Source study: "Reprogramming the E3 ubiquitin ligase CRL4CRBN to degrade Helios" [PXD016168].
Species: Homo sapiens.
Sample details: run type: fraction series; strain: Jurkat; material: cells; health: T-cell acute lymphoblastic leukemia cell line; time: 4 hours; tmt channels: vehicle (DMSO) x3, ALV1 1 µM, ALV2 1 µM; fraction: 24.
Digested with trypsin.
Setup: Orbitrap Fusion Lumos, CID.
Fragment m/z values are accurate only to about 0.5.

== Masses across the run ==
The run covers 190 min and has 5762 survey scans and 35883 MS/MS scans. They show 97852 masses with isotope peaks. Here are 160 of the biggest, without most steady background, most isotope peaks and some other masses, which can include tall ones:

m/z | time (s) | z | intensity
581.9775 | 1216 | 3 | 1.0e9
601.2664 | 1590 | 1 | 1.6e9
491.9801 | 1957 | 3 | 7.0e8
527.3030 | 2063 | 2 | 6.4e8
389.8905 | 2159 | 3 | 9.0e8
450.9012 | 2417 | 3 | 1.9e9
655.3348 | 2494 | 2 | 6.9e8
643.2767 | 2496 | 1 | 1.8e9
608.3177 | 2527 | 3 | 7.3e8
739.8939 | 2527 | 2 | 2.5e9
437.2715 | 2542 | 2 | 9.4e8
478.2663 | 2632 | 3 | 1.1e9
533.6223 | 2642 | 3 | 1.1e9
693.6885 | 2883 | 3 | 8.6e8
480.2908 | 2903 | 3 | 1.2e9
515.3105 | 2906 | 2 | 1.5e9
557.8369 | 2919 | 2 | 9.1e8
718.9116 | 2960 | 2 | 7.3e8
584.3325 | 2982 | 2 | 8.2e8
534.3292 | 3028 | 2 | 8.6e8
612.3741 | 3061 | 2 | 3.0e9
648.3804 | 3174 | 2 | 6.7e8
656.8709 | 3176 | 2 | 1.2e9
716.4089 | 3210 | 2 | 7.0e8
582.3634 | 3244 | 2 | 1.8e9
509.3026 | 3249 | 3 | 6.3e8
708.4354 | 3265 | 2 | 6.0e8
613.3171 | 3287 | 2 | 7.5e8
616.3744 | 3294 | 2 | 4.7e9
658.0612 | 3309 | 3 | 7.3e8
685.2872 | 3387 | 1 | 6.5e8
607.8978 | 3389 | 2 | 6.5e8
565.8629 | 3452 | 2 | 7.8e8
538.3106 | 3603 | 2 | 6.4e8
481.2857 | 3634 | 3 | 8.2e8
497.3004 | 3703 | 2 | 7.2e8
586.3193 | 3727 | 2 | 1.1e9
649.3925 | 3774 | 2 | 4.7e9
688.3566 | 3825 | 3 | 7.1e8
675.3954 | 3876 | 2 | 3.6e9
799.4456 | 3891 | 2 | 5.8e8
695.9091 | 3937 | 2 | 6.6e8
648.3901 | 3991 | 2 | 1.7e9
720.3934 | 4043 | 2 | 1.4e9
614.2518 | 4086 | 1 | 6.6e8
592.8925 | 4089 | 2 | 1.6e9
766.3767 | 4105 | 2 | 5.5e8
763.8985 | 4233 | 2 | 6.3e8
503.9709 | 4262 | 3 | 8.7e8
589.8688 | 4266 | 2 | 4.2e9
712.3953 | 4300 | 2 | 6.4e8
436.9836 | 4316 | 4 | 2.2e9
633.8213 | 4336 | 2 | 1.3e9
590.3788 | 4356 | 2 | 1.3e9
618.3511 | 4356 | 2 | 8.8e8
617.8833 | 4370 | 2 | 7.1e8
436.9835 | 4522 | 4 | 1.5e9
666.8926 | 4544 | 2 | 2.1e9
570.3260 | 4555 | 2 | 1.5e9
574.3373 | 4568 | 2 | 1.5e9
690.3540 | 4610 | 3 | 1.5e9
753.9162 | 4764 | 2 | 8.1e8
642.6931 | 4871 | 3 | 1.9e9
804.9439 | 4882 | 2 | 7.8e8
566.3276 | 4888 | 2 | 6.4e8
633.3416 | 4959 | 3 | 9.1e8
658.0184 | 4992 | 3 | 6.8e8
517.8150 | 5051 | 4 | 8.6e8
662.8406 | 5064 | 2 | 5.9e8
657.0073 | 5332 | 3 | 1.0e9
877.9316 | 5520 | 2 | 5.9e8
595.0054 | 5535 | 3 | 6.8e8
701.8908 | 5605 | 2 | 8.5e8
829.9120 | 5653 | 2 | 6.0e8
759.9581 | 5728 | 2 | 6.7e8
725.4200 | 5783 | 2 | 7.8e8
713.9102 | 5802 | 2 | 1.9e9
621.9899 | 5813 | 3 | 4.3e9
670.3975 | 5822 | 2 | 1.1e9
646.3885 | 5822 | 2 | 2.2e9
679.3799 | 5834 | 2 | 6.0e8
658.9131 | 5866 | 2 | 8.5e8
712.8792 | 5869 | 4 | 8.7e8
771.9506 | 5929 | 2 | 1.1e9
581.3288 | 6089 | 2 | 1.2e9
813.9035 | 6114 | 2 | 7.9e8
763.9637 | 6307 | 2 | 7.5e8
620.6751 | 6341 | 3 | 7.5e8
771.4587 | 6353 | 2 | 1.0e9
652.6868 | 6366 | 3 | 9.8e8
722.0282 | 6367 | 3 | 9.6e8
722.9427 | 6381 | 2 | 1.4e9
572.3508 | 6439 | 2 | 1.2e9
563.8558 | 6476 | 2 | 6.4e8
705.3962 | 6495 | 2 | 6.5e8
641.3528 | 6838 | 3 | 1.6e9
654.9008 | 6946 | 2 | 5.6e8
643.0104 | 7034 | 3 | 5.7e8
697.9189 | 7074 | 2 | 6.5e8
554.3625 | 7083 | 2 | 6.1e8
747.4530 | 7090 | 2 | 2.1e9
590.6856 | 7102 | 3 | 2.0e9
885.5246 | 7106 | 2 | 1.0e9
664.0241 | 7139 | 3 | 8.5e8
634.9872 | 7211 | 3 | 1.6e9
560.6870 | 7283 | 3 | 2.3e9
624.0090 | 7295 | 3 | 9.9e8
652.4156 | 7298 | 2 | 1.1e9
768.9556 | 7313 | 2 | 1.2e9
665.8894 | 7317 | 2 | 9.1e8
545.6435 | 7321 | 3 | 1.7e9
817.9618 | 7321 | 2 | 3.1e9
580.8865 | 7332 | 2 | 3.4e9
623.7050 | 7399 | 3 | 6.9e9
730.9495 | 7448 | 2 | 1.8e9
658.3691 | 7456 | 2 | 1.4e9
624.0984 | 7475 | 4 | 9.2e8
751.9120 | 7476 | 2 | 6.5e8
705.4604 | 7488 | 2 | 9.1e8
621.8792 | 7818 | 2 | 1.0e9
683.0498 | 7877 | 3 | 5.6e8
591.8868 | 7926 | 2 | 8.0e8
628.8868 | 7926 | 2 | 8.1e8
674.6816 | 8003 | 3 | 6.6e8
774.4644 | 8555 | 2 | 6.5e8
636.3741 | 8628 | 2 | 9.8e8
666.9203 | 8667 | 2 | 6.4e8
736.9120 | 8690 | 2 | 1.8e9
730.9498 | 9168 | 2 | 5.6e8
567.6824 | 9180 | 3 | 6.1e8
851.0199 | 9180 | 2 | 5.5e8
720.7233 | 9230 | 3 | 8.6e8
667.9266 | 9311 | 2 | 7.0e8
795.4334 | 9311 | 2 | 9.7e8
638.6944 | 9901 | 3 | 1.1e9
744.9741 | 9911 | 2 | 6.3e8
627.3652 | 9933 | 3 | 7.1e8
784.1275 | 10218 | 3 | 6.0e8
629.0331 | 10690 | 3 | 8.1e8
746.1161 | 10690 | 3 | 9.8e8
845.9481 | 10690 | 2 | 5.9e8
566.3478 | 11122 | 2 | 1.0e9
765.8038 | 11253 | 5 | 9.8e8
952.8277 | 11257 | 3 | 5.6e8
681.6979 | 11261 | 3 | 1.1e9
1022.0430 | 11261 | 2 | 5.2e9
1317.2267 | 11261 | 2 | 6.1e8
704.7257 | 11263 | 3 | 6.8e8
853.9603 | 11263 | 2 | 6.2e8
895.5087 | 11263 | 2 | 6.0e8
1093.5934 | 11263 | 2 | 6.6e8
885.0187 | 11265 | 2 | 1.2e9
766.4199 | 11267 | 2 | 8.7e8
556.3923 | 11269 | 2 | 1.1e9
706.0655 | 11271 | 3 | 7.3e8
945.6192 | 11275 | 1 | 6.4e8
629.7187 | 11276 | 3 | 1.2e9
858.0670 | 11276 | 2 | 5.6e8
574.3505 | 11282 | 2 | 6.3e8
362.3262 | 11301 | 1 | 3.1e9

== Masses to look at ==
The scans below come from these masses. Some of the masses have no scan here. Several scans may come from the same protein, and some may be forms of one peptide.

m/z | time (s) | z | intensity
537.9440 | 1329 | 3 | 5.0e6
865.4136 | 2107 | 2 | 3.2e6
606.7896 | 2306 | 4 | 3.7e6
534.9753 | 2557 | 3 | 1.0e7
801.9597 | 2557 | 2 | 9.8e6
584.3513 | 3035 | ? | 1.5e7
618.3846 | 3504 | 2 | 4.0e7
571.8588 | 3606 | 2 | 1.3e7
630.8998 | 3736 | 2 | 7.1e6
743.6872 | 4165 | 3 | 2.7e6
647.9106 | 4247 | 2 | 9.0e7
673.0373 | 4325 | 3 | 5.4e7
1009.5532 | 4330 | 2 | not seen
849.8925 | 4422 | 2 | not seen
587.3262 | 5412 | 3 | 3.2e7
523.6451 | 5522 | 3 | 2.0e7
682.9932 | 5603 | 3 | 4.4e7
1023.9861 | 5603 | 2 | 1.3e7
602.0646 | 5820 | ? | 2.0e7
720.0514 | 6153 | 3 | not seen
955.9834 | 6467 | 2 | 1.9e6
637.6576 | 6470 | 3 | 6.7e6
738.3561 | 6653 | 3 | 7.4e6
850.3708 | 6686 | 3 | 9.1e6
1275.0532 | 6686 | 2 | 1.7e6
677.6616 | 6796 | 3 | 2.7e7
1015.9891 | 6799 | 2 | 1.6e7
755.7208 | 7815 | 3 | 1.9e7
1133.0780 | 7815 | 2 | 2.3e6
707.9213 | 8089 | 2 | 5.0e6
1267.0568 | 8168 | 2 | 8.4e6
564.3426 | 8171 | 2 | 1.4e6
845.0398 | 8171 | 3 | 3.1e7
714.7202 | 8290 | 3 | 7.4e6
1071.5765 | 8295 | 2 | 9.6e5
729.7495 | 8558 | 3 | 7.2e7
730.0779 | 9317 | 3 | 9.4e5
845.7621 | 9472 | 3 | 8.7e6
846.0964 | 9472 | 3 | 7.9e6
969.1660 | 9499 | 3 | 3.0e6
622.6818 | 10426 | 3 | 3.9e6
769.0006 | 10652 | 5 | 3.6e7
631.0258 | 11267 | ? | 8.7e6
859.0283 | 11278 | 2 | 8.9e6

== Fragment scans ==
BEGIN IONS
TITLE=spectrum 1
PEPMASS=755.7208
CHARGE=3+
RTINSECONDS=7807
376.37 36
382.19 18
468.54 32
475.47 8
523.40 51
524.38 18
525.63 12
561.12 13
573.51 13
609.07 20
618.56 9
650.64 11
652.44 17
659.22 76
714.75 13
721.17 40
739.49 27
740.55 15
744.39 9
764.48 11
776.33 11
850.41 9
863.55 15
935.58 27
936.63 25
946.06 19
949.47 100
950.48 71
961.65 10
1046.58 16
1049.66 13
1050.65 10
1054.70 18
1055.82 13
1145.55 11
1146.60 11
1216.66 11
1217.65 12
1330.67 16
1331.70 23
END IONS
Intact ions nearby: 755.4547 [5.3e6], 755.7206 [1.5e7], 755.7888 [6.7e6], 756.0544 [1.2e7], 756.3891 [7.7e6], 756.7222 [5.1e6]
Putative peptide: (tmt)-ESC(cam)EDVPVANPVSEFK(tmt) (confidence 99%)
Protein: Serine/threonine-protein kinase Nek4 (NEK4, P51957)
Matched peaks:
376.37 → y1
468.54 → y6²⁺
523.40 → y2
524.38 → y2 13C
525.63 → y7²⁺
561.12 → y8²⁺
573.51 → b8²⁺
609.07 → b9²⁺
652.44 → y3
659.22 → y10²⁺
714.75 → b11²⁺
739.49 → y4
740.55 → y4 13C
850.41 → b5
935.58 → y6
949.47 → b6
950.48 → b6 13C
1046.58 → b7
1049.66 → y7
1050.65 → y7 13C
1145.55 → b8
1216.66 → b9
1330.67 → b10

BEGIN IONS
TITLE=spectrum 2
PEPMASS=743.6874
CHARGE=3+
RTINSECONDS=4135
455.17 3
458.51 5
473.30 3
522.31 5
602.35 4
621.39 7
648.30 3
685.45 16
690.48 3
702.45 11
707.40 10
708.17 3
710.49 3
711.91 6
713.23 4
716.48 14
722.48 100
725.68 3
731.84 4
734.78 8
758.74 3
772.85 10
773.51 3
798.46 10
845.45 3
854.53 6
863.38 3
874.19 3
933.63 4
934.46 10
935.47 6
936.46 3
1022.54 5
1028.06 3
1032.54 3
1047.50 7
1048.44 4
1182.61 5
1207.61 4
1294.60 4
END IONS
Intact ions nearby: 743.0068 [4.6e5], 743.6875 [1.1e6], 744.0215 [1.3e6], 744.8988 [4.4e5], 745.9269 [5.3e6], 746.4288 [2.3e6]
Putative peptide: (tmt)-QDESSSALC(cam)SHLYSM(ox)IR (confidence 99%)
Protein: Nipped-B-like protein (NIPBL, Q6KC79)
Matched peaks:
473.30 → b2
522.31 → y4
602.35 → b3
685.45 → y5
707.40 → b11-H2O²⁺
716.48 → b11²⁺
772.85 → b12²⁺
798.46 → y6
854.53 → b13²⁺
863.38 → b6
934.46 → b7
1022.54 → y8
1028.06 → b16²⁺
1047.50 → b8
1048.44 → b8 13C
1182.61 → y9
1207.61 → b9
1294.60 → b10

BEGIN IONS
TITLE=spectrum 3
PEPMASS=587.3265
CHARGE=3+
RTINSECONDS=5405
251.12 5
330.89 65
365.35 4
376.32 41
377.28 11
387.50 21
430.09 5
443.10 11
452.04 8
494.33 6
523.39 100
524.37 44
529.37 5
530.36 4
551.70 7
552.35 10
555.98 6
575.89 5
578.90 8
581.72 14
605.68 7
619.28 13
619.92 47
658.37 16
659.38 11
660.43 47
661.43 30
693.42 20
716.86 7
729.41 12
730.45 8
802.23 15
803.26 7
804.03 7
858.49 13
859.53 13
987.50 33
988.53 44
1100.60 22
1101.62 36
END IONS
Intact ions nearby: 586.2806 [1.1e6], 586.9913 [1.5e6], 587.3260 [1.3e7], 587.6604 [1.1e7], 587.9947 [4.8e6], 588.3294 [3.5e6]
Putative peptide: (tmt)-VAEEAEEIHFK(tmt) (confidence 99%)
Protein: Serine/threonine-protein kinase Nek4 (NEK4, P51957)
Matched peaks:
330.89 → y3²⁺
365.35 → b5²⁺
376.32 → y1
377.28 → y1 13C
387.50 → y4²⁺
452.04 → y5²⁺
494.33 → b7²⁺
523.39 → y2
524.37 → y2 13C
529.37 → b3
551.70 → y7²⁺
581.72 → p-H2O³⁺
619.28 → b9²⁺
658.37 → b4
660.43 → y3
716.86 → y10²⁺
729.41 → b5
858.49 → b6
987.50 → b7
1100.60 → b8

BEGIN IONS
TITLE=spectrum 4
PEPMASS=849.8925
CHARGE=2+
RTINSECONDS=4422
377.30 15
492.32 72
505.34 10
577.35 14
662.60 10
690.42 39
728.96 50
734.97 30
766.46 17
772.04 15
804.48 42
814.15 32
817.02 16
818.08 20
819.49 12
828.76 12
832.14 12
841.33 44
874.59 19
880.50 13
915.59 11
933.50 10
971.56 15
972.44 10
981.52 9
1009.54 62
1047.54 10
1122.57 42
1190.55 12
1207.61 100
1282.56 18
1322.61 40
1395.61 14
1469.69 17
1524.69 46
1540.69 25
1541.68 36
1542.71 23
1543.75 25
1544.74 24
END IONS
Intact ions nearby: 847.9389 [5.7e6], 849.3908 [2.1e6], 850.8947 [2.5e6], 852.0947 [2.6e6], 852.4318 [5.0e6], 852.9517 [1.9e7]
Putative peptide: (tmt)-FDC(cam)NNEIC(cam)IER (confidence 99%)
Protein: UMP-CMP kinase (CMPK1, P30085)
Matched peaks:
377.30 → b1
492.32 → b2
577.35 → y4
690.42 → y5
766.46 → b4
819.49 → y6
841.33 → p-H2O²⁺
880.50 → b5
915.59 → y7-H2O
933.50 → y7
981.52 → a6
1009.54 → b6
1047.54 → y8
1122.57 → b7
1190.55 → y9-NH3
1207.61 → y9
1282.56 → b8
1322.61 → y10
1395.61 → b9
1524.69 → b10

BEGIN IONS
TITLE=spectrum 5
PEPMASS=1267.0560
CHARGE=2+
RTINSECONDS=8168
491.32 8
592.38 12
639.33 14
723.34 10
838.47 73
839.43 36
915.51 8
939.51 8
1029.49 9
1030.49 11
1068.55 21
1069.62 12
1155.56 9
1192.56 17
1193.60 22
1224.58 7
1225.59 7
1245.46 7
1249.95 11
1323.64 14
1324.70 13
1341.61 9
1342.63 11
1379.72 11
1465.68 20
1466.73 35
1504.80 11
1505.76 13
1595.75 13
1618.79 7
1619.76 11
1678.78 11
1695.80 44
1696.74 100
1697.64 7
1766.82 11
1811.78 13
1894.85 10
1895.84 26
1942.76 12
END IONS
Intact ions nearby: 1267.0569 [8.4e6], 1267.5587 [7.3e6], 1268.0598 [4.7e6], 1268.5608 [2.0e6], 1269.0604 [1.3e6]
Putative peptide: (tmt)-NFTMDTESSVYNFEGEDYR (confidence 99%)
Protein: SWI/SNF-related matrix-associated actin-dependent regulator of chromatin subfamily A member 5 (SMARCA5, O60264)
Matched peaks:
491.32 → b2
592.38 → b3
639.33 → y5
723.34 → b4
838.47 → b5
839.43 → b5 13C
915.51 → y7
939.51 → b6
1029.49 → y8
1068.55 → b7
1069.62 → b7 13C
1155.56 → b8
1192.56 → y9
1224.58 → b9-H2O
1323.64 → b10-H2O
1341.61 → b10
1465.68 → y12
1504.80 → b11
1618.79 → b12
1678.78 → y14-NH3
1695.80 → y14
1894.85 → b14

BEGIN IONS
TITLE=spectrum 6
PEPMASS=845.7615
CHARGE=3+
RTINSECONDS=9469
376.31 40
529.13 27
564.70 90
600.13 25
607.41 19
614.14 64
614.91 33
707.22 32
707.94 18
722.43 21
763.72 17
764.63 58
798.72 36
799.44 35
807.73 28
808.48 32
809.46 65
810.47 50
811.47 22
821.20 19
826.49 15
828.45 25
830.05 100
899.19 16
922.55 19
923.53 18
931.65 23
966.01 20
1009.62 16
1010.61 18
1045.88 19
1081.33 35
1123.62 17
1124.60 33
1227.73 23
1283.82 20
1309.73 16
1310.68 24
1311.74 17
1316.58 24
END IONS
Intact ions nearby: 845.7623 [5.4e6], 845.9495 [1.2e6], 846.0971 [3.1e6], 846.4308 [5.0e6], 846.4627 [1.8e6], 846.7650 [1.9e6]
Putative peptide: (tmt)-GELHFENAVWNSISDC(cam)AK(tmt) (confidence 99%)
Protein: Serine/threonine-protein kinase 33 (STK33, Q9BYT3)
Matched peaks:
376.31 → y1
529.13 → b7²⁺ or b3
564.70 → b8²⁺
607.41 → y3
614.14 → b9²⁺
707.22 → b10²⁺
722.43 → y4
798.72 → b12-H2O²⁺
807.73 → b12²⁺
809.46 → y5
922.55 → y6
1009.62 → y7
1123.62 → y8
1309.73 → y9

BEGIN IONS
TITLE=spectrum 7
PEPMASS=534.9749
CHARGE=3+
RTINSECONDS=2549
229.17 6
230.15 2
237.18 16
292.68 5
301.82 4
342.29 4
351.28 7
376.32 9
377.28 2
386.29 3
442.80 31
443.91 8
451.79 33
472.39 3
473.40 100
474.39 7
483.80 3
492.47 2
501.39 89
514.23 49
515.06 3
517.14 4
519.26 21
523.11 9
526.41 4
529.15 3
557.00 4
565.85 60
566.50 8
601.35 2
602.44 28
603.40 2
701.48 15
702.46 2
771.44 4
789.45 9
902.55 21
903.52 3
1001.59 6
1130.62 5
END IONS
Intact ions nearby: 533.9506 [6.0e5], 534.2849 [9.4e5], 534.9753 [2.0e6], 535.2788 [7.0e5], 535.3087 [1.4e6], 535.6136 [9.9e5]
Putative peptide: (tmt)-QNESTIVEPK(tmt) (confidence 99%)
Protein: Nipped-B-like protein (NIPBL, Q6KC79)
Matched peaks:
301.82 → y3²⁺
351.28 → y4²⁺
376.32 → y1
377.28 → y1 13C
386.29 → b5-H2O²⁺
442.80 → b6-H2O²⁺
451.79 → b6²⁺
472.39 → b2
473.40 → y2
474.39 → y2 13C
492.47 → b7-H2O²⁺
501.39 → b7²⁺
529.15 → p-H2O³⁺
557.00 → b8-H2O²⁺
565.85 → b8²⁺
566.50 → y8²⁺
601.35 → b3
602.44 → y3
603.40 → y3 13C
701.48 → y4
702.46 → y4 13C
771.44 → b5-H2O
789.45 → b5
902.55 → b6
903.52 → b6 13C
1001.59 → b7
1130.62 → b8

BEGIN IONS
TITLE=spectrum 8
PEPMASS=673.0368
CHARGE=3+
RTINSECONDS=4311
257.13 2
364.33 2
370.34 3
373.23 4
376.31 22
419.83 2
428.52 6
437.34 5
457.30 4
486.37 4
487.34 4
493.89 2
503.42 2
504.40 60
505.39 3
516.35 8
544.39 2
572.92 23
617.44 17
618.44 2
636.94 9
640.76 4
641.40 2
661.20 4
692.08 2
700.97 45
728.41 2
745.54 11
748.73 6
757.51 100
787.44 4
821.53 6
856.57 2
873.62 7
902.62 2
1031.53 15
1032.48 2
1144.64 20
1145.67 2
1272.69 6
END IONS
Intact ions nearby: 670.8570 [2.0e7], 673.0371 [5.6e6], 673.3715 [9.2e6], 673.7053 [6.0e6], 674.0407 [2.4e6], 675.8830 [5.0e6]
Putative peptide: (tmt)-QVSGGEDEIQQLQK(tmt) (confidence 99%)
Protein: Nipped-B-like protein (NIPBL, Q6KC79)
Matched peaks:
373.23 → y4²⁺
376.31 → y1
437.34 → y5²⁺
457.30 → b2
486.37 → y2-H2O
493.89 → y6²⁺
504.40 → y2
505.39 → y2 13C
544.39 → b3
572.92 → b9²⁺
617.44 → y3
618.44 → y3 13C
636.94 → b10²⁺
692.08 → b11-H2O²⁺
700.97 → b11²⁺
745.54 → y4
757.51 → b12²⁺
787.44 → b6
856.57 → y5-NH3
873.62 → y5
902.62 → b7
1031.53 → b8
1032.48 → b8 13C
1144.64 → b9
1145.67 → b9 13C
1272.69 → b10

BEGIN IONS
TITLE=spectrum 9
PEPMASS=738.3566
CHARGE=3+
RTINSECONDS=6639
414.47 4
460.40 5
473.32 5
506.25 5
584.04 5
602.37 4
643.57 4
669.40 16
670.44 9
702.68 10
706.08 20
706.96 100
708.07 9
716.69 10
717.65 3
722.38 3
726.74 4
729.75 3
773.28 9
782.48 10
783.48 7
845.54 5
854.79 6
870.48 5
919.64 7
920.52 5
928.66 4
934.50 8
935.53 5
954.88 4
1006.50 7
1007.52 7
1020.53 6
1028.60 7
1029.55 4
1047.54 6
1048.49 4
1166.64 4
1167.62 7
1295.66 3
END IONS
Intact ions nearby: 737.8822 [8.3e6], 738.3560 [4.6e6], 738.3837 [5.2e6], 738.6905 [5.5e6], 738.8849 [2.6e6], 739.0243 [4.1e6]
Compared with scan 2, this peptide measures about 15.99 Da lighter. The peaks in common include that scan's b2, b3, b7, b8, b11²⁺ and b12²⁺. Moved by the same mass: scan 2's y4 to 506.25, y5 to 669.40, y6 to 782.48, y8 to 1006.50, y9 to 1166.64.
Putative peptide: (tmt)-QDESSSALC(cam)SHLYSMIR (confidence 99%)
Protein: Nipped-B-like protein (NIPBL, Q6KC79)
Matched peaks:
460.40 → y7²⁺
473.32 → b2
506.25 → y4
584.04 → y9²⁺
602.37 → b3
669.40 → y5
670.44 → y5 13C
716.69 → b11²⁺
773.28 → b12²⁺
782.48 → y6
928.66 → y16²⁺
934.50 → b7
935.53 → b7 13C
1006.50 → y8
1047.54 → b8
1048.49 → b8 13C
1166.64 → y9

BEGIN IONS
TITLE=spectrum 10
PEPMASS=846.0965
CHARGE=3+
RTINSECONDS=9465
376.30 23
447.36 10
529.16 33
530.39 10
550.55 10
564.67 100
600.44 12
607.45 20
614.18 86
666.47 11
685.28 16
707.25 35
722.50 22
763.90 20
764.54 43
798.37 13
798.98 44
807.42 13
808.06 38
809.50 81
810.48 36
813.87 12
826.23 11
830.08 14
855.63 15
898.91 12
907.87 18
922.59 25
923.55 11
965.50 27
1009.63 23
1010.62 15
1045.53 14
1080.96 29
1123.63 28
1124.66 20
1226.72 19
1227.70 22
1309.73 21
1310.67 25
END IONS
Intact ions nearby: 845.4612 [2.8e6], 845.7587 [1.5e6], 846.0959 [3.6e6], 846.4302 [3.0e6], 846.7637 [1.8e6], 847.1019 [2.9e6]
Relative to scan 6, this peptide measures about 1.01 Da heavier. Shared peaks include scan 6's y1, y3, y4, y5, y6, y7, y8 and y9.
Putative peptide: (tmt)-GELHFEN(deam)AVWNSISDC(cam)AK(tmt) (confidence 50%); or (tmt)-GELHFENAVWNSISDC(cam)AK(tmt) at M+1 (confidence 35%); or another sequence or form (confidence 15%)
A deamidated peptide is hard to tell from a heavier isotope of the unmodified one.
Protein: Serine/threonine-protein kinase 33 (STK33, Q9BYT3)
Matched peaks (first sequence):
376.30 → y1
447.36 → y2
564.67 → b8²⁺
607.45 → y3
614.18 → b9²⁺
666.47 → b4
707.25 → b10²⁺
722.50 → y4
764.54 → b11²⁺
798.37 → y12²⁺
798.98 → b12-H2O²⁺
808.06 → b12²⁺
809.50 → y5
810.48 → y5 13C
855.63 → b13-H2O²⁺
907.87 → b14²⁺
922.59 → y6
923.55 → y6 13C
965.50 → b15²⁺
1009.63 → y7
1010.62 → y7 13C
1045.53 → b16²⁺
1080.96 → b17²⁺
1123.63 → y8
1124.66 → y8 13C
1227.70 → b9
1309.73 → y9

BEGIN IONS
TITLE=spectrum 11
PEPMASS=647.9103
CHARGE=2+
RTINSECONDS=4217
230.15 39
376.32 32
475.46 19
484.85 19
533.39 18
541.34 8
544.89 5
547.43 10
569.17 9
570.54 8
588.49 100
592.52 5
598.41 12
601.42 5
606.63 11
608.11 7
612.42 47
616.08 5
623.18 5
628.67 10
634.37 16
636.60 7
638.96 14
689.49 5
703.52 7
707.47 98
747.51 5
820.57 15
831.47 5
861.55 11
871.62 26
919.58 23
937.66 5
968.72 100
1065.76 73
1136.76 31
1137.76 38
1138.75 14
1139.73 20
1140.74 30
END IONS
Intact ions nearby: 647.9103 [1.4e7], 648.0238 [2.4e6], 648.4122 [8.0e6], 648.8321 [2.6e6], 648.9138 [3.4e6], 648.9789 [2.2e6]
Putative peptide: (tmt)-PPPADIVK(tmt) (confidence 99%)
Protein: Engulfment and cell motility protein 1 (ELMO1, Q92556)
Matched peaks:
376.32 → y1
475.46 → y2
484.85 → y7²⁺
570.54 → y3-H2O
588.49 → y3
592.52 → b4
638.96 → p-H2O²⁺
689.49 → b5-H2O
703.52 → y4
707.47 → b5
820.57 → b6
871.62 → y6
919.58 → b7
968.72 → y7

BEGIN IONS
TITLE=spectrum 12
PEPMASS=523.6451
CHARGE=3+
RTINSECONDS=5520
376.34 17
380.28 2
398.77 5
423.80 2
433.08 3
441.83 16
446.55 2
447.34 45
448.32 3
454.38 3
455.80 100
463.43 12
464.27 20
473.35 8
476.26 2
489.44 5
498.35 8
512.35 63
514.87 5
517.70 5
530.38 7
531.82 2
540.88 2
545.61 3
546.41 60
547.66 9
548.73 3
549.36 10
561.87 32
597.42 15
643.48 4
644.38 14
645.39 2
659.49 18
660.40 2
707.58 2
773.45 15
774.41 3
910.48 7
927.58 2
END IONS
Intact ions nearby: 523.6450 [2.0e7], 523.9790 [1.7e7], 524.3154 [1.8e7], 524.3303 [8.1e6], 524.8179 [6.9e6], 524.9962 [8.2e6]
Putative peptide: (tmt)-VWEEHLVAK(tmt) (confidence 99%)
Protein: Serine/threonine-protein kinase Nek1 (NEK1, Q96PY6)
Matched peaks:
376.34 → y1
398.77 → y5²⁺
447.34 → y2
448.32 → y2 13C
455.80 → b5²⁺
463.43 → y6²⁺
498.35 → b2-NH3
512.35 → b6²⁺
546.41 → y3
561.87 → b7²⁺
597.42 → b8²⁺
644.38 → b3
645.39 → b3 13C
659.49 → y4
660.40 → y4 13C
773.45 → b4
774.41 → b4 13C
910.48 → b5

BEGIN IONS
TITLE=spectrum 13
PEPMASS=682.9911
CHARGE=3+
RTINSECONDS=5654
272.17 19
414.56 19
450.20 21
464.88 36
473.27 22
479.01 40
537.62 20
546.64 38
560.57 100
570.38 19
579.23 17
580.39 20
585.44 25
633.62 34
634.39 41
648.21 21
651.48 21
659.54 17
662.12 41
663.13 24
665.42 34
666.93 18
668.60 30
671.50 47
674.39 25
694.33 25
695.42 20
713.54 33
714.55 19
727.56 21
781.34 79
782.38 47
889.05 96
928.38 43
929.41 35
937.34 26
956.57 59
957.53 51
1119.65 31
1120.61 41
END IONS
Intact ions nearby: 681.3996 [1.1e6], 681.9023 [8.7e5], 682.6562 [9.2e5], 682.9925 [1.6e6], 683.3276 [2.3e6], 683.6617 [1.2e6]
Putative peptide: (tmt)-ELIQGGEYFSDEQM(ox)R (confidence 99%)
Protein: Coiled-coil domain-containing protein 97 (CCDC97, Q96F63)
Matched peaks:
450.20 → y3
464.88 → y7²⁺
479.01 → b7²⁺
546.64 → y8²⁺
560.57 → b8²⁺
579.23 → y4
585.44 → b3
668.60 → b10-H2O²⁺
694.33 → y5
713.54 → b4
714.55 → b4 13C
781.34 → y6
782.38 → y6 13C
928.38 → y7
937.34 → b14²⁺
956.57 → b7
1119.65 → b8

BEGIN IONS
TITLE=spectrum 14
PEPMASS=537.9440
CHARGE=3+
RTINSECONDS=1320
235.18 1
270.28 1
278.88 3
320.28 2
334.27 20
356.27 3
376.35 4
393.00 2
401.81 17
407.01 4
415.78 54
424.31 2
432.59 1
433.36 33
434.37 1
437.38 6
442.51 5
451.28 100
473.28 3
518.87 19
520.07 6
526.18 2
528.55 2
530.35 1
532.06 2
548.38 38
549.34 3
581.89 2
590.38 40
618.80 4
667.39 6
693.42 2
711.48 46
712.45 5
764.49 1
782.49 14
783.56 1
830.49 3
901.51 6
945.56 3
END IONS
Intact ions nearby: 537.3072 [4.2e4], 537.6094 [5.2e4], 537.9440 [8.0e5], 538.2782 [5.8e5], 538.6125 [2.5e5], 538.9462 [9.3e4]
Putative peptide: (tmt)-GHDQYAYDGK(tmt) (confidence 99%)
Protein: HLA class I histocompatibility antigen, B alpha chain (HLA-B, P01889)
Matched peaks:
334.27 → b4²⁺
356.27 → y4²⁺
376.35 → y1
415.78 → b5²⁺
424.31 → b2
433.36 → y2
434.37 → y2 13C
451.28 → b6²⁺
473.28 → y6²⁺
532.06 → p-H2O³⁺
548.38 → y3
549.34 → y3 13C
590.38 → b8²⁺
618.80 → b9²⁺
667.39 → b4
693.42 → y4-H2O
711.48 → y4
712.45 → y4 13C
782.49 → y5
783.56 → y5 13C
830.49 → b5
901.51 → b6
945.56 → y6

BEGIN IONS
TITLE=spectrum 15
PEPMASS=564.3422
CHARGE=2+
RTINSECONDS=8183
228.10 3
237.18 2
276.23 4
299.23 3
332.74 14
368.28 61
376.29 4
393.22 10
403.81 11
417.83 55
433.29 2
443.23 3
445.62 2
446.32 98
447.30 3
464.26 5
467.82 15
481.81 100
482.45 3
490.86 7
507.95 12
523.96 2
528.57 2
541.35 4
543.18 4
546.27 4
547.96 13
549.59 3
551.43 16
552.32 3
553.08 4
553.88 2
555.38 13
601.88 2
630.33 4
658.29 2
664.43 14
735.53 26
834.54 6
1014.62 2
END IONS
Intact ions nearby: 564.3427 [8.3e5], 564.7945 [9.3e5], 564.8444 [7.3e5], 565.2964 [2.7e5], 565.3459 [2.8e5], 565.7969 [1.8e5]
Putative peptide: (tmt)-LAHIAVGAF (confidence 99%)
Protein: Man(5)GlcNAc(2)-PP-dolichol translocation protein RFT1 (RFT1, Q96AA3)
Matched peaks:
237.18 → y2
276.23 → y3-H2O
332.74 → b4²⁺
368.28 → b5²⁺
393.22 → y4
417.83 → b6²⁺
446.32 → b7²⁺
464.26 → y5
481.81 → b8²⁺
551.43 → b3
552.32 → b3 13C
555.38 → p-H2O²⁺
664.43 → b4
735.53 → b5
834.54 → b6

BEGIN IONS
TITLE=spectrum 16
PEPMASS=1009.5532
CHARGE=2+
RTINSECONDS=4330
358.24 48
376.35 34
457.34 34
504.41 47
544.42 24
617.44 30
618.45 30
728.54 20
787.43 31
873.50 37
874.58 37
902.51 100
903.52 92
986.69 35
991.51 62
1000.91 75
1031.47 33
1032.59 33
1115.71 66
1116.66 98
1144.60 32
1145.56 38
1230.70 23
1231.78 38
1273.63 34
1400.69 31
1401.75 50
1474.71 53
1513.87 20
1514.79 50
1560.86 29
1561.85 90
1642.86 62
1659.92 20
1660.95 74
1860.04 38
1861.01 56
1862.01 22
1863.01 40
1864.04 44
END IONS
Putative peptide: (tmt)-QVSGGEDEIQQLQK(tmt) at M+1 (confidence 99%)
Protein: Nipped-B-like protein (NIPBL, Q6KC79)
Matched peaks:
358.24 → b1
376.35 → y1
457.34 → b2
504.41 → y2
544.42 → b3
617.44 → y3
728.54 → y4-NH3 or y11-H2O²⁺
787.43 → b6
873.50 → y5
902.51 → b7
986.69 → y6
1000.91 → p-NH3²⁺
1031.47 → b8
1115.71 → y7
1144.60 → b9
1230.70 → y8
1400.69 → b11
1513.87 → b12
1560.86 → y12
1659.92 → y13

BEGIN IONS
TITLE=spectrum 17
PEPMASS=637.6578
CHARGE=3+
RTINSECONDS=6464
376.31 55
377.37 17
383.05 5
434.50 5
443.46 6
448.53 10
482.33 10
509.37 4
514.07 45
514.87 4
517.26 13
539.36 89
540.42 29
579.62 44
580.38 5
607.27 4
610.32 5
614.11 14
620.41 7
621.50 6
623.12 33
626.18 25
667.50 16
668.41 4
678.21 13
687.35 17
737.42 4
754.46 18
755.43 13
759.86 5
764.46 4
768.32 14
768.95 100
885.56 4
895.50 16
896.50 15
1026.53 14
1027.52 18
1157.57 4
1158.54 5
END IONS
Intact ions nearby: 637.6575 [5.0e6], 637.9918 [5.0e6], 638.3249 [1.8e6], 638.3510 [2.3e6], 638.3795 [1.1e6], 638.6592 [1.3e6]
Putative peptide: (tmt)-YVQSGMMMSQYK(tmt) (confidence 99%)
Protein: Nipped-B-like protein (NIPBL, Q6KC79)
Matched peaks:
376.31 → y1
377.37 → y1 13C
443.46 → y5²⁺
448.53 → b6²⁺
514.07 → b7²⁺
539.36 → y2
540.42 → y2 13C
579.62 → b8²⁺
614.11 → b9-H2O²⁺
620.41 → b3
623.12 → b9²⁺
667.50 → y3
668.41 → y3 13C
737.42 → y4-NH3
754.46 → y4
764.46 → b5
768.32 → b11²⁺
885.56 → y5
895.50 → b6
1026.53 → b7
1157.57 → b8

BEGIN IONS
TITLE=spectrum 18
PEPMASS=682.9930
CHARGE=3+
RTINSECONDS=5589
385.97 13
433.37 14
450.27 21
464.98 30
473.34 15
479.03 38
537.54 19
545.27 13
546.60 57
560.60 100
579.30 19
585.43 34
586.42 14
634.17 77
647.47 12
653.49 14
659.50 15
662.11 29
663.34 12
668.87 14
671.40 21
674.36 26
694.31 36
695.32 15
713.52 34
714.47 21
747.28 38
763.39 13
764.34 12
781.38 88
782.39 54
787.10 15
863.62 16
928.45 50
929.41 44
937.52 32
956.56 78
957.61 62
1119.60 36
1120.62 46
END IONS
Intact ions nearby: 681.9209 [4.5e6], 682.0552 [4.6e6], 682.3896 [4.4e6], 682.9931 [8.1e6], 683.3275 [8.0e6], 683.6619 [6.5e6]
The same precursor as scan 13. The peaks in common include scan 13's b8²⁺, y3, y4, y5, y6, y7, y7²⁺ and y8²⁺.
Putative peptide: (tmt)-ELIQGGEYFSDEQM(ox)R (confidence 99%)
Protein: Coiled-coil domain-containing protein 97 (CCDC97, Q96F63)
Matched peaks:
385.97 → b5²⁺
450.27 → y3
464.98 → y7²⁺
479.03 → b7²⁺
546.60 → y8²⁺
560.60 → b8²⁺
579.30 → y4
585.43 → b3
586.42 → b3 13C
634.17 → b9²⁺
694.31 → y5
695.32 → y5 13C
713.52 → b4
763.39 → y6-H2O
781.38 → y6
782.39 → y6 13C
863.62 → b13²⁺
928.45 → y7
956.56 → b7
1119.60 → b8

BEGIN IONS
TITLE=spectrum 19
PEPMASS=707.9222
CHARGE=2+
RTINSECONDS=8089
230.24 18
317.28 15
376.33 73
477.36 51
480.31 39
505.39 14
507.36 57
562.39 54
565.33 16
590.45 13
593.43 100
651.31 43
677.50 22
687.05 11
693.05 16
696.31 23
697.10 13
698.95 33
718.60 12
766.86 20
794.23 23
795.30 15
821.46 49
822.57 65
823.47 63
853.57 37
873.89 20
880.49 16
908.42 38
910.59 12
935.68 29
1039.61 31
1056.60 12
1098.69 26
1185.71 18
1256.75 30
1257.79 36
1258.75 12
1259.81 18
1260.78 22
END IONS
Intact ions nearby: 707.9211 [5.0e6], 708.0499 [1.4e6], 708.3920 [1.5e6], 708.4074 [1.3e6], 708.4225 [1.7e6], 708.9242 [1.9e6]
Putative peptide: (tmt)-SYILFGEK(tmt) (confidence 99%)
Protein: ER degradation-enhancing alpha-mannosidase-like protein 1 (EDEM1, Q92611)
Matched peaks:
317.28 → b1
376.33 → y1
480.31 → b2
505.39 → y2
562.39 → y3
565.33 → a3
593.43 → b3
698.95 → p-H2O²⁺
822.57 → y5
853.57 → b5
910.59 → b6
935.68 → y6
1039.61 → b7
1098.69 → y7

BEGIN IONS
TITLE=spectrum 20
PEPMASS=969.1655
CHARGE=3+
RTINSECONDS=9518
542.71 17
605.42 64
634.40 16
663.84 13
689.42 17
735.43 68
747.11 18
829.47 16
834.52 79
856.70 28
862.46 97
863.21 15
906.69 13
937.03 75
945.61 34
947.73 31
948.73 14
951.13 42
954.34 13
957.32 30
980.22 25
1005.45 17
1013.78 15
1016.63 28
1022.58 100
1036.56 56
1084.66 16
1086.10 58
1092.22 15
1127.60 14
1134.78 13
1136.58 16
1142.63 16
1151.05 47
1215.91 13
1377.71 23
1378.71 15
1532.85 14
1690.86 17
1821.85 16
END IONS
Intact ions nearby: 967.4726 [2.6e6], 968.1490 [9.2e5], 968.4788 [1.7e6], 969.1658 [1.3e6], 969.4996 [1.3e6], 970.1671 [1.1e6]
Putative peptide: (tmt)-LFDGAEPGPPYTTDMHLVTNSGK(tmt) (confidence 90%)
Protein: SWI/SNF-related matrix-associated actin-dependent regulator of chromatin subfamily A member 5 (SMARCA5, O60264)
Matched peaks:
605.42 → b3
634.40 → y4
735.43 → y5
834.52 → y6
862.46 → b6
945.61 → y15²⁺
947.73 → y7
948.73 → y7 13C
980.22 → b16²⁺
1013.78 → y17-H2O²⁺
1016.63 → b8
1022.58 → y17²⁺
1036.56 → b17²⁺
1084.66 → y8
1086.10 → b18²⁺
1127.60 → b19-H2O²⁺
1136.58 → b19²⁺
1151.05 → y20²⁺
1532.85 → y12
1690.86 → b14
1821.85 → b15

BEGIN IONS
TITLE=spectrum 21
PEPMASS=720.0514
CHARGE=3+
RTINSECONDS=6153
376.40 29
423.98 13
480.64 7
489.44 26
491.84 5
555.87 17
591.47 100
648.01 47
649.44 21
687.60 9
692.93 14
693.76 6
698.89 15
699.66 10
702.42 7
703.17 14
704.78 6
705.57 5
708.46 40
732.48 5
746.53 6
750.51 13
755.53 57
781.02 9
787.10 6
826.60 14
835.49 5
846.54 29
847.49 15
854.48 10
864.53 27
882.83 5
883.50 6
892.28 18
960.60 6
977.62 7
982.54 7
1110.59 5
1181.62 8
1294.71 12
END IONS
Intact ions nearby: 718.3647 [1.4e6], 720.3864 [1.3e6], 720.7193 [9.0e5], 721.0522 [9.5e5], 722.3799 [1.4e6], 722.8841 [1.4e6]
Putative peptide: (tmt)-M(ox)SYQVQQAINTC(cam)LK(tmt) (confidence 99%)
Protein: Nipped-B-like protein (NIPBL, Q6KC79)
Matched peaks:
376.40 → y1
489.44 → y2
491.84 → b6²⁺
555.87 → b7²⁺
591.47 → b8²⁺
648.01 → b9²⁺
649.44 → y3
702.42 → y10²⁺
704.78 → b10²⁺
732.48 → y4-H2O
746.53 → b11-H2O²⁺
750.51 → y4
755.53 → b11²⁺
826.60 → b12-H2O²⁺
835.49 → b12²⁺
846.54 → y5-H2O
854.48 → b5
864.53 → y5
892.28 → b13²⁺
960.60 → y6-NH3
977.62 → y6
982.54 → b6
1110.59 → b7
1181.62 → b8
1294.71 → b9

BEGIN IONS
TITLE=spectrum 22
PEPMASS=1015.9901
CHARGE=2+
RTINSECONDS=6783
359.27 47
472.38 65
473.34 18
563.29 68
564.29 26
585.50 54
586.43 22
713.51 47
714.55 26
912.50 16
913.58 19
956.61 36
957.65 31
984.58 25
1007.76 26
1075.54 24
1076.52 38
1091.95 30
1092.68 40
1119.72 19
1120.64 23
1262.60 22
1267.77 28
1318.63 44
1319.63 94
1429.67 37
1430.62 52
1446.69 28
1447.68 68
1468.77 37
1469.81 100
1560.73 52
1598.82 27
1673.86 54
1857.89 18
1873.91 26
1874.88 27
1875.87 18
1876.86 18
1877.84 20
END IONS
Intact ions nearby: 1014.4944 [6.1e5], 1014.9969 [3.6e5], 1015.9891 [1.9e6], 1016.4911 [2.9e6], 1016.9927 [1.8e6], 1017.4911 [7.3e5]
Against scan 13, this peptide measures about 15.99 Da lighter. Recurring here: that scan's b3, b4, b7 and b8. Shifted by that mass: scan 13's y4 to 563.29, y7 to 912.50.
Putative peptide: (tmt)-ELIQGGEYFSDEQMR (confidence 99%)
Protein: Coiled-coil domain-containing protein 97 (CCDC97, Q96F63)
Matched peaks:
359.27 → b1
472.38 → b2
473.34 → b2 13C
563.29 → y4
564.29 → y4 13C
585.50 → b3
586.43 → b3 13C
713.51 → b4
714.55 → b4 13C
912.50 → y7
956.61 → b7
1075.54 → y8
1119.72 → b8
1318.63 → y11
1429.67 → y12-NH3
1446.69 → y12
1468.77 → b11

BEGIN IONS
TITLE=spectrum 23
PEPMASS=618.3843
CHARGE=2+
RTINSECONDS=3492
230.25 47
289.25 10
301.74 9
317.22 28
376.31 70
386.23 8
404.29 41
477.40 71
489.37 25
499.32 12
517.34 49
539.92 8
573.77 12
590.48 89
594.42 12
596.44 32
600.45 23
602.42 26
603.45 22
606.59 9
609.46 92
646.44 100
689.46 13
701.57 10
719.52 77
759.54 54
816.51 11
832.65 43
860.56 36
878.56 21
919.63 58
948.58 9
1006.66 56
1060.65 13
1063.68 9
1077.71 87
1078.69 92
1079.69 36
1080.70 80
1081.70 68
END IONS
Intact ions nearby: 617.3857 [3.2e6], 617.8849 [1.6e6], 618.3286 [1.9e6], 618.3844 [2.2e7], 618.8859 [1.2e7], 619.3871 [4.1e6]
Putative peptide: (tmt)-SSIELTK(tmt) (confidence 99%)
Protein: Engulfment and cell motility protein 1 (ELMO1, Q92556)
Matched peaks:
289.25 → a1
317.22 → b1
376.31 → y1 or a2
386.23 → b2-H2O
404.29 → b2
477.40 → y2
489.37 → a3
499.32 → b3-H2O
517.34 → b3
590.48 → y3
609.46 → p-H2O²⁺
646.44 → b4
701.57 → y4-H2O
719.52 → y4
759.54 → b5
832.65 → y5
860.56 → b6
919.63 → y6

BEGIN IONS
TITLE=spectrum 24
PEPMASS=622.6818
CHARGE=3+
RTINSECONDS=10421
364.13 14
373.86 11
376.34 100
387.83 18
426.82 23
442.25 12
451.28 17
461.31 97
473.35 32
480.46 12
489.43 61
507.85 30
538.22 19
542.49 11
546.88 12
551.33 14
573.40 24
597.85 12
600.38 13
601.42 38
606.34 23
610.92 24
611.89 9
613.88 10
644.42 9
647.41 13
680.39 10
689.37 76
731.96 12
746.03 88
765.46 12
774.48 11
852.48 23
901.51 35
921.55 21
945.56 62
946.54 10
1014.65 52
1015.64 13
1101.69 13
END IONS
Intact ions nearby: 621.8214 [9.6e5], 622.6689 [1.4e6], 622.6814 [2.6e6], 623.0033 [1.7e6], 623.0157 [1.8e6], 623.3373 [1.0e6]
Putative peptide: (tmt)-NDLDTLLSM(ox)EIK(tmt) (confidence 99%)
Protein: Engulfment and cell motility protein 1 (ELMO1, Q92556)
Matched peaks:
376.34 → y1
426.82 → y5²⁺
442.25 → b2-NH3 or b6-H2O²⁺
451.28 → b6²⁺
489.43 → y2
507.85 → b7²⁺
542.49 → b8-H2O²⁺
551.33 → b8²⁺
600.38 → y3-H2O
601.42 → y3-NH3
680.39 → b10-H2O²⁺
689.37 → b10²⁺
746.03 → b11²⁺
765.46 → y4
852.48 → y5
901.51 → b6
1014.65 → b7
1015.64 → b7 13C
1101.69 → b8

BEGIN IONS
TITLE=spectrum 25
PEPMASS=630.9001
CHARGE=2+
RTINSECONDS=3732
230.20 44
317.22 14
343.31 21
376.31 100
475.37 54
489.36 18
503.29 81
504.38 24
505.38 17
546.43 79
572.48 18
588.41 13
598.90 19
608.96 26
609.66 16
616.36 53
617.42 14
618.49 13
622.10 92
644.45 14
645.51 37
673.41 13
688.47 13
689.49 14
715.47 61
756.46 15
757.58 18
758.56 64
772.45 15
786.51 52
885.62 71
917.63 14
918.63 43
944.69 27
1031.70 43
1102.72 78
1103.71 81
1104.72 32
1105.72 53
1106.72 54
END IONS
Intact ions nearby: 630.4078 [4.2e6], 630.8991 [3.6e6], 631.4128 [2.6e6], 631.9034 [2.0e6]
Putative peptide: (tmt)-SGELVAVK(tmt) (confidence 99%)
Protein: Inhibitor of nuclear factor kappa-B kinase subunit epsilon (IKBKE, Q14164)
Matched peaks:
317.22 → b1
376.31 → y1
475.37 → y2
503.29 → b3
504.38 → b3 13C
546.43 → y3
588.41 → a4
616.36 → b4
617.42 → b4 13C
622.10 → p-H2O²⁺
645.51 → y4
715.47 → b5
758.56 → y5
786.51 → b6
885.62 → b7
944.69 → y7

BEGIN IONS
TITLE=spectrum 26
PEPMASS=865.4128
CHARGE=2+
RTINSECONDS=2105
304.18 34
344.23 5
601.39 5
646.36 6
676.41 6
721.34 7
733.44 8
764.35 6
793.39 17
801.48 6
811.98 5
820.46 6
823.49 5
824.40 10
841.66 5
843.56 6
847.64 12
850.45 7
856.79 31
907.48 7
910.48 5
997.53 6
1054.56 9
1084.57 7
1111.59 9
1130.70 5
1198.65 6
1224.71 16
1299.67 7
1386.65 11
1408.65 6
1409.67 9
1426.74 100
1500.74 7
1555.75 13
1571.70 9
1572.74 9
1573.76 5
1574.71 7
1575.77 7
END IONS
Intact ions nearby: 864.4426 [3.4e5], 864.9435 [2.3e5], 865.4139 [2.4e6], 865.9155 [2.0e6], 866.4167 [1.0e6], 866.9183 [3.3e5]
Putative peptide: (tmt)-NSTNSSSFGLSDER (confidence 99%)
Protein: Mitochondrial fission regulator 2 (MTFR2, Q6P444)
Matched peaks:
304.18 → y2
344.23 → b1
601.39 → y5-H2O
646.36 → b4
676.41 → y6
733.44 → b5
820.46 → b6
823.49 → y7
856.79 → p-H2O²⁺
907.48 → b7
910.48 → y8
997.53 → y9
1054.56 → b8
1084.57 → y10
1111.59 → b9
1198.65 → y11
1224.71 → b10
1299.67 → y12
1386.65 → y13
1408.65 → b12-H2O
1409.67 → b12-NH3
1426.74 → b12
1555.75 → b13

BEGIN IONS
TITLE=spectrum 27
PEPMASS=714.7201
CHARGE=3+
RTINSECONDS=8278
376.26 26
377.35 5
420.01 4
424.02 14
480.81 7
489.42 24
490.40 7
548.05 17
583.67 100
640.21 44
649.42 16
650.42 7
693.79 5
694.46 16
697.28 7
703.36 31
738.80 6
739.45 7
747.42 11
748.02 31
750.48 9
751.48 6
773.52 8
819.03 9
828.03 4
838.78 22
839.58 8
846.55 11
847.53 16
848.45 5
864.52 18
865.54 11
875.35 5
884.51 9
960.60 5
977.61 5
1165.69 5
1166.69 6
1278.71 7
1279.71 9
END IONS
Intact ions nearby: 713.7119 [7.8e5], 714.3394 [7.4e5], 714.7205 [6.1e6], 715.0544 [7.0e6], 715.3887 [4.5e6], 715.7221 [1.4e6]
Compared with scan 21, the neutral mass is about 15.99 Da lighter. The peaks in common include that scan's y1, y2, y3, y4, y5 and y6. Shifted by that mass, divided by the ion's charge: scan 21's b7²⁺ to 548.05, b8 to 1165.69, b8²⁺ to 583.67, b9 to 1278.71, b9²⁺ to 640.21.
Putative peptide: (tmt)-MSYQVQQAINTC(cam)LK(tmt) (confidence 99%)
Protein: Nipped-B-like protein (NIPBL, Q6KC79)
Matched peaks:
376.26 → y1
377.35 → y1 13C
489.42 → y2
490.40 → y2 13C
548.05 → b7²⁺
583.67 → b8²⁺
640.21 → b9²⁺
649.42 → y3
650.42 → y3 13C
739.45 → b4
747.42 → b11²⁺
750.48 → y4
846.55 → y5-H2O
847.53 → y5-NH3
848.45 → y5-NH3 13C
864.52 → y5
865.54 → y5 13C
960.60 → y6-NH3
977.61 → y6
1165.69 → b8
1278.71 → b9

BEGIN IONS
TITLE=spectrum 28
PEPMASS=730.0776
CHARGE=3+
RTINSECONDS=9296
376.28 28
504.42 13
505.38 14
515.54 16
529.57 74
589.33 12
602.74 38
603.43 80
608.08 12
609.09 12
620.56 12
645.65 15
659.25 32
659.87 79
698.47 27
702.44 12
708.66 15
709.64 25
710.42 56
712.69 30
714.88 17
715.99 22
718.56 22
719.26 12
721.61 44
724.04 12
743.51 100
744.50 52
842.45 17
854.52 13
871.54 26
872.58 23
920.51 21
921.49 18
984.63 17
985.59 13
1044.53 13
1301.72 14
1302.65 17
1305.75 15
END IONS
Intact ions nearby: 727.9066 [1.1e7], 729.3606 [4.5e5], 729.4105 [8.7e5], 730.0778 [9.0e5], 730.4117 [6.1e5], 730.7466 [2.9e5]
Putative peptide: (tmt)-Q(deam)TELFAHFIQPAAQK(tmt) (confidence 80%); or another sequence or form (confidence 20%)
Protein: SWI/SNF-related matrix-associated actin-dependent regulator of chromatin subfamily A member 5 (SMARCA5, O60264), if the peptide is right
Matched peaks:
376.28 → y1
504.42 → y2
529.57 → b7²⁺
589.33 → b3
602.74 → b8²⁺
659.25 → b9²⁺
702.44 → b4
743.51 → y5
744.50 → y5 13C
854.52 → y6-NH3
871.54 → y6
920.51 → b6
984.63 → y7
985.59 → y7 13C

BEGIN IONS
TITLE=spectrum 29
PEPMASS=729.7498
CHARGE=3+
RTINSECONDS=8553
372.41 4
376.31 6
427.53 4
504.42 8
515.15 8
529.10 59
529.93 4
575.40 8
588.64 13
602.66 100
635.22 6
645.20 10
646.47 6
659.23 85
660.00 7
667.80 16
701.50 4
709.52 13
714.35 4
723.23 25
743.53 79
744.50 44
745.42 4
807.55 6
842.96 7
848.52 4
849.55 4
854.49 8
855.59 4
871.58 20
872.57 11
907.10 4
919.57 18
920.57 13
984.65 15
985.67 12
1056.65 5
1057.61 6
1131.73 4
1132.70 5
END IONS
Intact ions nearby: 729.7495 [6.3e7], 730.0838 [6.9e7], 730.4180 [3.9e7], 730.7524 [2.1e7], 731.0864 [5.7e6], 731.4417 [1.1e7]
Putative peptide: (tmt)-QTELFAHFIQPAAQK(tmt) (confidence 99%)
Protein: SWI/SNF-related matrix-associated actin-dependent regulator of chromatin subfamily A member 5 (SMARCA5, O60264)
Matched peaks:
372.41 → y5²⁺
376.31 → y1
504.42 → y2
529.10 → b7²⁺
575.40 → y3
602.66 → b8²⁺
635.22 → y9²⁺
646.47 → y4
659.23 → b9²⁺
701.50 → b4
723.23 → b10²⁺
743.53 → y5
744.50 → y5 13C
848.52 → b5
854.49 → y6-NH3
855.59 → y6-NH3 13C
871.58 → y6
872.57 → y6 13C
919.57 → b6
920.57 → b6 13C
984.65 → y7
985.67 → y7 13C
1056.65 → b7
1131.73 → y8

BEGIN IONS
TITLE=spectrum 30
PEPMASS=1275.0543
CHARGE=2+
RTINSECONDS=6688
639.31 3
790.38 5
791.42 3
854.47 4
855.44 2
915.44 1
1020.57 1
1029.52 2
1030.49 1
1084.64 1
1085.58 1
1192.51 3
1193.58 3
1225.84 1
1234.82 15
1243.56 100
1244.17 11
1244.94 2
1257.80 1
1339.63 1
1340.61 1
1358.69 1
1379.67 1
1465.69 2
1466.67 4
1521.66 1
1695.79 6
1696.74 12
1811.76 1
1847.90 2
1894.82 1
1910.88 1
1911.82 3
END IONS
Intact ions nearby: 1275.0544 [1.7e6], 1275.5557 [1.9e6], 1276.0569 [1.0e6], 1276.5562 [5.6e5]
Against scan 5, the neutral mass is about 16.00 Da heavier. The peaks in common include scan 5's y5, y7, y8, y9, y12 and y14. Shifted by that mass: that scan's b5 to 854.47, b14 to 1910.88.
Putative peptide: (tmt)-NFTM(ox)DTESSVYNFEGEDYR (confidence 90%)
Protein: SWI/SNF-related matrix-associated actin-dependent regulator of chromatin subfamily A member 5 (SMARCA5, O60264)
Matched peaks:
639.31 → y5
854.47 → b5
855.44 → b5 13C
915.44 → y7
1029.52 → y8
1192.51 → y9
1339.63 → b10-H2O
1340.61 → b10-NH3
1465.69 → y12
1695.79 → y14
1910.88 → b14

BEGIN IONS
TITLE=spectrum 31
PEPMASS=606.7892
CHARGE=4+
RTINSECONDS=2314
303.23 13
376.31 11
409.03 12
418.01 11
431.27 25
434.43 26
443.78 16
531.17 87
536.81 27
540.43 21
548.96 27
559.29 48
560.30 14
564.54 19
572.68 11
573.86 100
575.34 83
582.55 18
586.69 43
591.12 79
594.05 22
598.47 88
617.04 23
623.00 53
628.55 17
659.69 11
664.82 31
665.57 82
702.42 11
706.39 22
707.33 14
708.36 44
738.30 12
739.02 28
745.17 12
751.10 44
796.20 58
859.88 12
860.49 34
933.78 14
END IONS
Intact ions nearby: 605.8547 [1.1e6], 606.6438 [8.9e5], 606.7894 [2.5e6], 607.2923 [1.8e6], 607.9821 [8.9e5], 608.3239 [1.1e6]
Putative peptide: (tmt)-GQYEHYHAIFDQM(ox)QQQR (confidence 99%)
Protein: Serine/threonine-protein kinase Nek1 (NEK1, Q96PY6)
Matched peaks:
303.23 → y2
418.01 → y6²⁺
431.27 → y3
443.78 → b9³⁺
531.17 → b11³⁺
548.96 → y8²⁺
559.29 → y4
573.86 → b12³⁺
623.00 → b13³⁺
664.82 → b9²⁺
706.39 → y5
708.36 → b15³⁺
738.30 → b10²⁺
751.10 → b16³⁺
796.20 → b11²⁺
859.88 → b12²⁺ or y13²⁺
933.78 → b13²⁺

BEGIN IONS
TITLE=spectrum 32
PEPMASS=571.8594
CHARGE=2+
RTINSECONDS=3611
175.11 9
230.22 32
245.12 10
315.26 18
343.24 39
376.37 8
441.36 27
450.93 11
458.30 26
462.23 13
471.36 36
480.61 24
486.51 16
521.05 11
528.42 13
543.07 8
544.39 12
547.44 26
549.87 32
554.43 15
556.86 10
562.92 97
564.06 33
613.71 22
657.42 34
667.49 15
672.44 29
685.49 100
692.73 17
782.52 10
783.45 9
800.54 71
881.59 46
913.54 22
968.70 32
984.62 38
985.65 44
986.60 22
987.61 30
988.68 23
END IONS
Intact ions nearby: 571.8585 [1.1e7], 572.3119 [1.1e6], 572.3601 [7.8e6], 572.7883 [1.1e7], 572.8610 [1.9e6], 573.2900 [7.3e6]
Putative peptide: (tmt)-LQTLPVSR (confidence 99%)
Protein: Man(5)GlcNAc(2)-PP-dolichol translocation protein RFT1 (RFT1, Q96AA3)
Matched peaks:
175.11 → y1
245.12 → y2-NH3
315.26 → a1
343.24 → b1
458.30 → y4
471.36 → b2
544.39 → a3
554.43 → b3-H2O
562.92 → p-H2O²⁺
667.49 → b4-H2O
672.44 → y6
685.49 → b4
782.52 → b5
800.54 → y7
881.59 → b6
968.70 → b7

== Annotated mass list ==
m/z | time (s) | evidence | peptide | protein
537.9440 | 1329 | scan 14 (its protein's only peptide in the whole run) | (tmt)-GHDQYAYDGK(tmt) | HLA-B (rests on one peptide)
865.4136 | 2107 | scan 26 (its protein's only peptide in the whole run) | (tmt)-NSTNSSSFGLSDER | MTFR2 (rests on one peptide)
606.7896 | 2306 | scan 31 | (tmt)-GQYEHYHAIFDQM(ox)QQQR | NEK1
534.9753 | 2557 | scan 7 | (tmt)-QNESTIVEPK(tmt) | NIPBL
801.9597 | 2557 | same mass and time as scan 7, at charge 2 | (tmt)-QNESTIVEPK(tmt) | NIPBL
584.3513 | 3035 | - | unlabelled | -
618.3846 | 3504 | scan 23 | (tmt)-SSIELTK(tmt) | ELMO1
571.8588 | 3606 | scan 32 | (tmt)-LQTLPVSR | RFT1
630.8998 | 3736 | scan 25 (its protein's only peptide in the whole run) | (tmt)-SGELVAVK(tmt) | IKBKE (rests on one peptide)
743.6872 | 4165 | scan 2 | (tmt)-QDESSSALC(cam)SHLYSM(ox)IR | NIPBL
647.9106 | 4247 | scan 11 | (tmt)-PPPADIVK(tmt) | ELMO1
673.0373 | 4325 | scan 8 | (tmt)-QVSGGEDEIQQLQK(tmt) | NIPBL
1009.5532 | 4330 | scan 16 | (tmt)-QVSGGEDEIQQLQK(tmt) at M+1 | NIPBL
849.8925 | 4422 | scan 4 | (tmt)-FDC(cam)NNEIC(cam)IER | CMPK1
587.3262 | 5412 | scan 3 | (tmt)-VAEEAEEIHFK(tmt) | NEK4
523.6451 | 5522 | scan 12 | (tmt)-VWEEHLVAK(tmt) | NEK1
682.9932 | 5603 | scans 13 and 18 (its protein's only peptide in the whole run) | (tmt)-ELIQGGEYFSDEQM(ox)R | CCDC97 (rests on one peptide)
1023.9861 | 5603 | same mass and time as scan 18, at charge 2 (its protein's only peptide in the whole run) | (tmt)-ELIQGGEYFSDEQM(ox)R | CCDC97 (rests on one peptide)
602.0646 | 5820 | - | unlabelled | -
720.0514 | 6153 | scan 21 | (tmt)-M(ox)SYQVQQAINTC(cam)LK(tmt) | NIPBL
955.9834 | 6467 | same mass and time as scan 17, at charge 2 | (tmt)-YVQSGMMMSQYK(tmt) | NIPBL
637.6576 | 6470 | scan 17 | (tmt)-YVQSGMMMSQYK(tmt) | NIPBL
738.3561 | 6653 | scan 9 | (tmt)-QDESSSALC(cam)SHLYSMIR | NIPBL
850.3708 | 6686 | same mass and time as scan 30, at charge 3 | (tmt)-NFTM(ox)DTESSVYNFEGEDYR | SMARCA5
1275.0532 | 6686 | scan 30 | (tmt)-NFTM(ox)DTESSVYNFEGEDYR | SMARCA5
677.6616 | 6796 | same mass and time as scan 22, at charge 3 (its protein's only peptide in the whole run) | (tmt)-ELIQGGEYFSDEQMR | CCDC97 (rests on one peptide)
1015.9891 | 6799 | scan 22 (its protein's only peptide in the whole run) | (tmt)-ELIQGGEYFSDEQMR | CCDC97 (rests on one peptide)
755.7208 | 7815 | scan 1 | (tmt)-ESC(cam)EDVPVANPVSEFK(tmt) | NEK4
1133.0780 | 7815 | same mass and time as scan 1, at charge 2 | (tmt)-ESC(cam)EDVPVANPVSEFK(tmt) | NEK4
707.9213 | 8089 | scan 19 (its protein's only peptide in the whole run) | (tmt)-SYILFGEK(tmt) | EDEM1 (rests on one peptide)
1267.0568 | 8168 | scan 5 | (tmt)-NFTMDTESSVYNFEGEDYR | SMARCA5
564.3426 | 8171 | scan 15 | (tmt)-LAHIAVGAF | RFT1
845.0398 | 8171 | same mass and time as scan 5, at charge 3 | (tmt)-NFTMDTESSVYNFEGEDYR | SMARCA5
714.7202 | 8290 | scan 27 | (tmt)-MSYQVQQAINTC(cam)LK(tmt) | NIPBL
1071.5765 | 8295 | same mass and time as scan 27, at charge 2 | (tmt)-MSYQVQQAINTC(cam)LK(tmt) | NIPBL
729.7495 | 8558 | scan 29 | (tmt)-QTELFAHFIQPAAQK(tmt) | SMARCA5
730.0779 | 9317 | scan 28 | (tmt)-Q(deam)TELFAHFIQPAAQK(tmt) (uncertain) | SMARCA5, if the peptide is right
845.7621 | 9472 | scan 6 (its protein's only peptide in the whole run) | (tmt)-GELHFENAVWNSISDC(cam)AK(tmt) | STK33 (rests on one peptide)
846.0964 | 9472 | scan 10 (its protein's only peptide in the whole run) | (tmt)-GELHFEN(deam)AVWNSISDC(cam)AK(tmt) (uncertain) | STK33 (rests on one peptide)
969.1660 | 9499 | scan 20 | (tmt)-LFDGAEPGPPYTTDMHLVTNSGK(tmt) | SMARCA5
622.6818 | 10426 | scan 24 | (tmt)-NDLDTLLSM(ox)EIK(tmt) | ELMO1
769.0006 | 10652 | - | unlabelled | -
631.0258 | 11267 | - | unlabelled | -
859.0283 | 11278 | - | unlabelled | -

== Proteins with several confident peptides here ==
- Scans 1 and 3: 2 peptides of Serine/threonine-protein kinase Nek4 (NEK4, P51957). These scans cover residues 722-737 and 752-762 of its 841 residues.
- Scans 2, 7, 8, 9, 16, 17, 21 and 27: 5 peptides of Nipped-B-like protein (NIPBL, Q6KC79). These scans cover residues 116-127, 663-672, 1640-1653, 2363-2376 and 2384-2400 of its 2804 residues.
- Scans 5, 20, 29 and 30: 3 peptides of SWI/SNF-related matrix-associated actin-dependent regulator of chromatin subfamily A member 5 (SMARCA5, O60264). These scans cover residues 98-112, 462-484 and 702-720 of its 1052 residues. Scan 28 may belong here too.
- Scans 11, 23 and 24: 3 peptides of Engulfment and cell motility protein 1 (ELMO1, Q92556). These scans cover residues 2-9, 416-422 and 684-695 of its 727 residues.
- Scans 12 and 31: 2 peptides of Serine/threonine-protein kinase Nek1 (NEK1, Q96PY6). These scans cover residues 441-457 and 637-645 of its 1258 residues.
- Scans 15 and 32: 2 peptides of Man(5)GlcNAc(2)-PP-dolichol translocation protein RFT1 (RFT1, Q96AA3). These scans cover residues 213-220 and 499-507 of its 541 residues.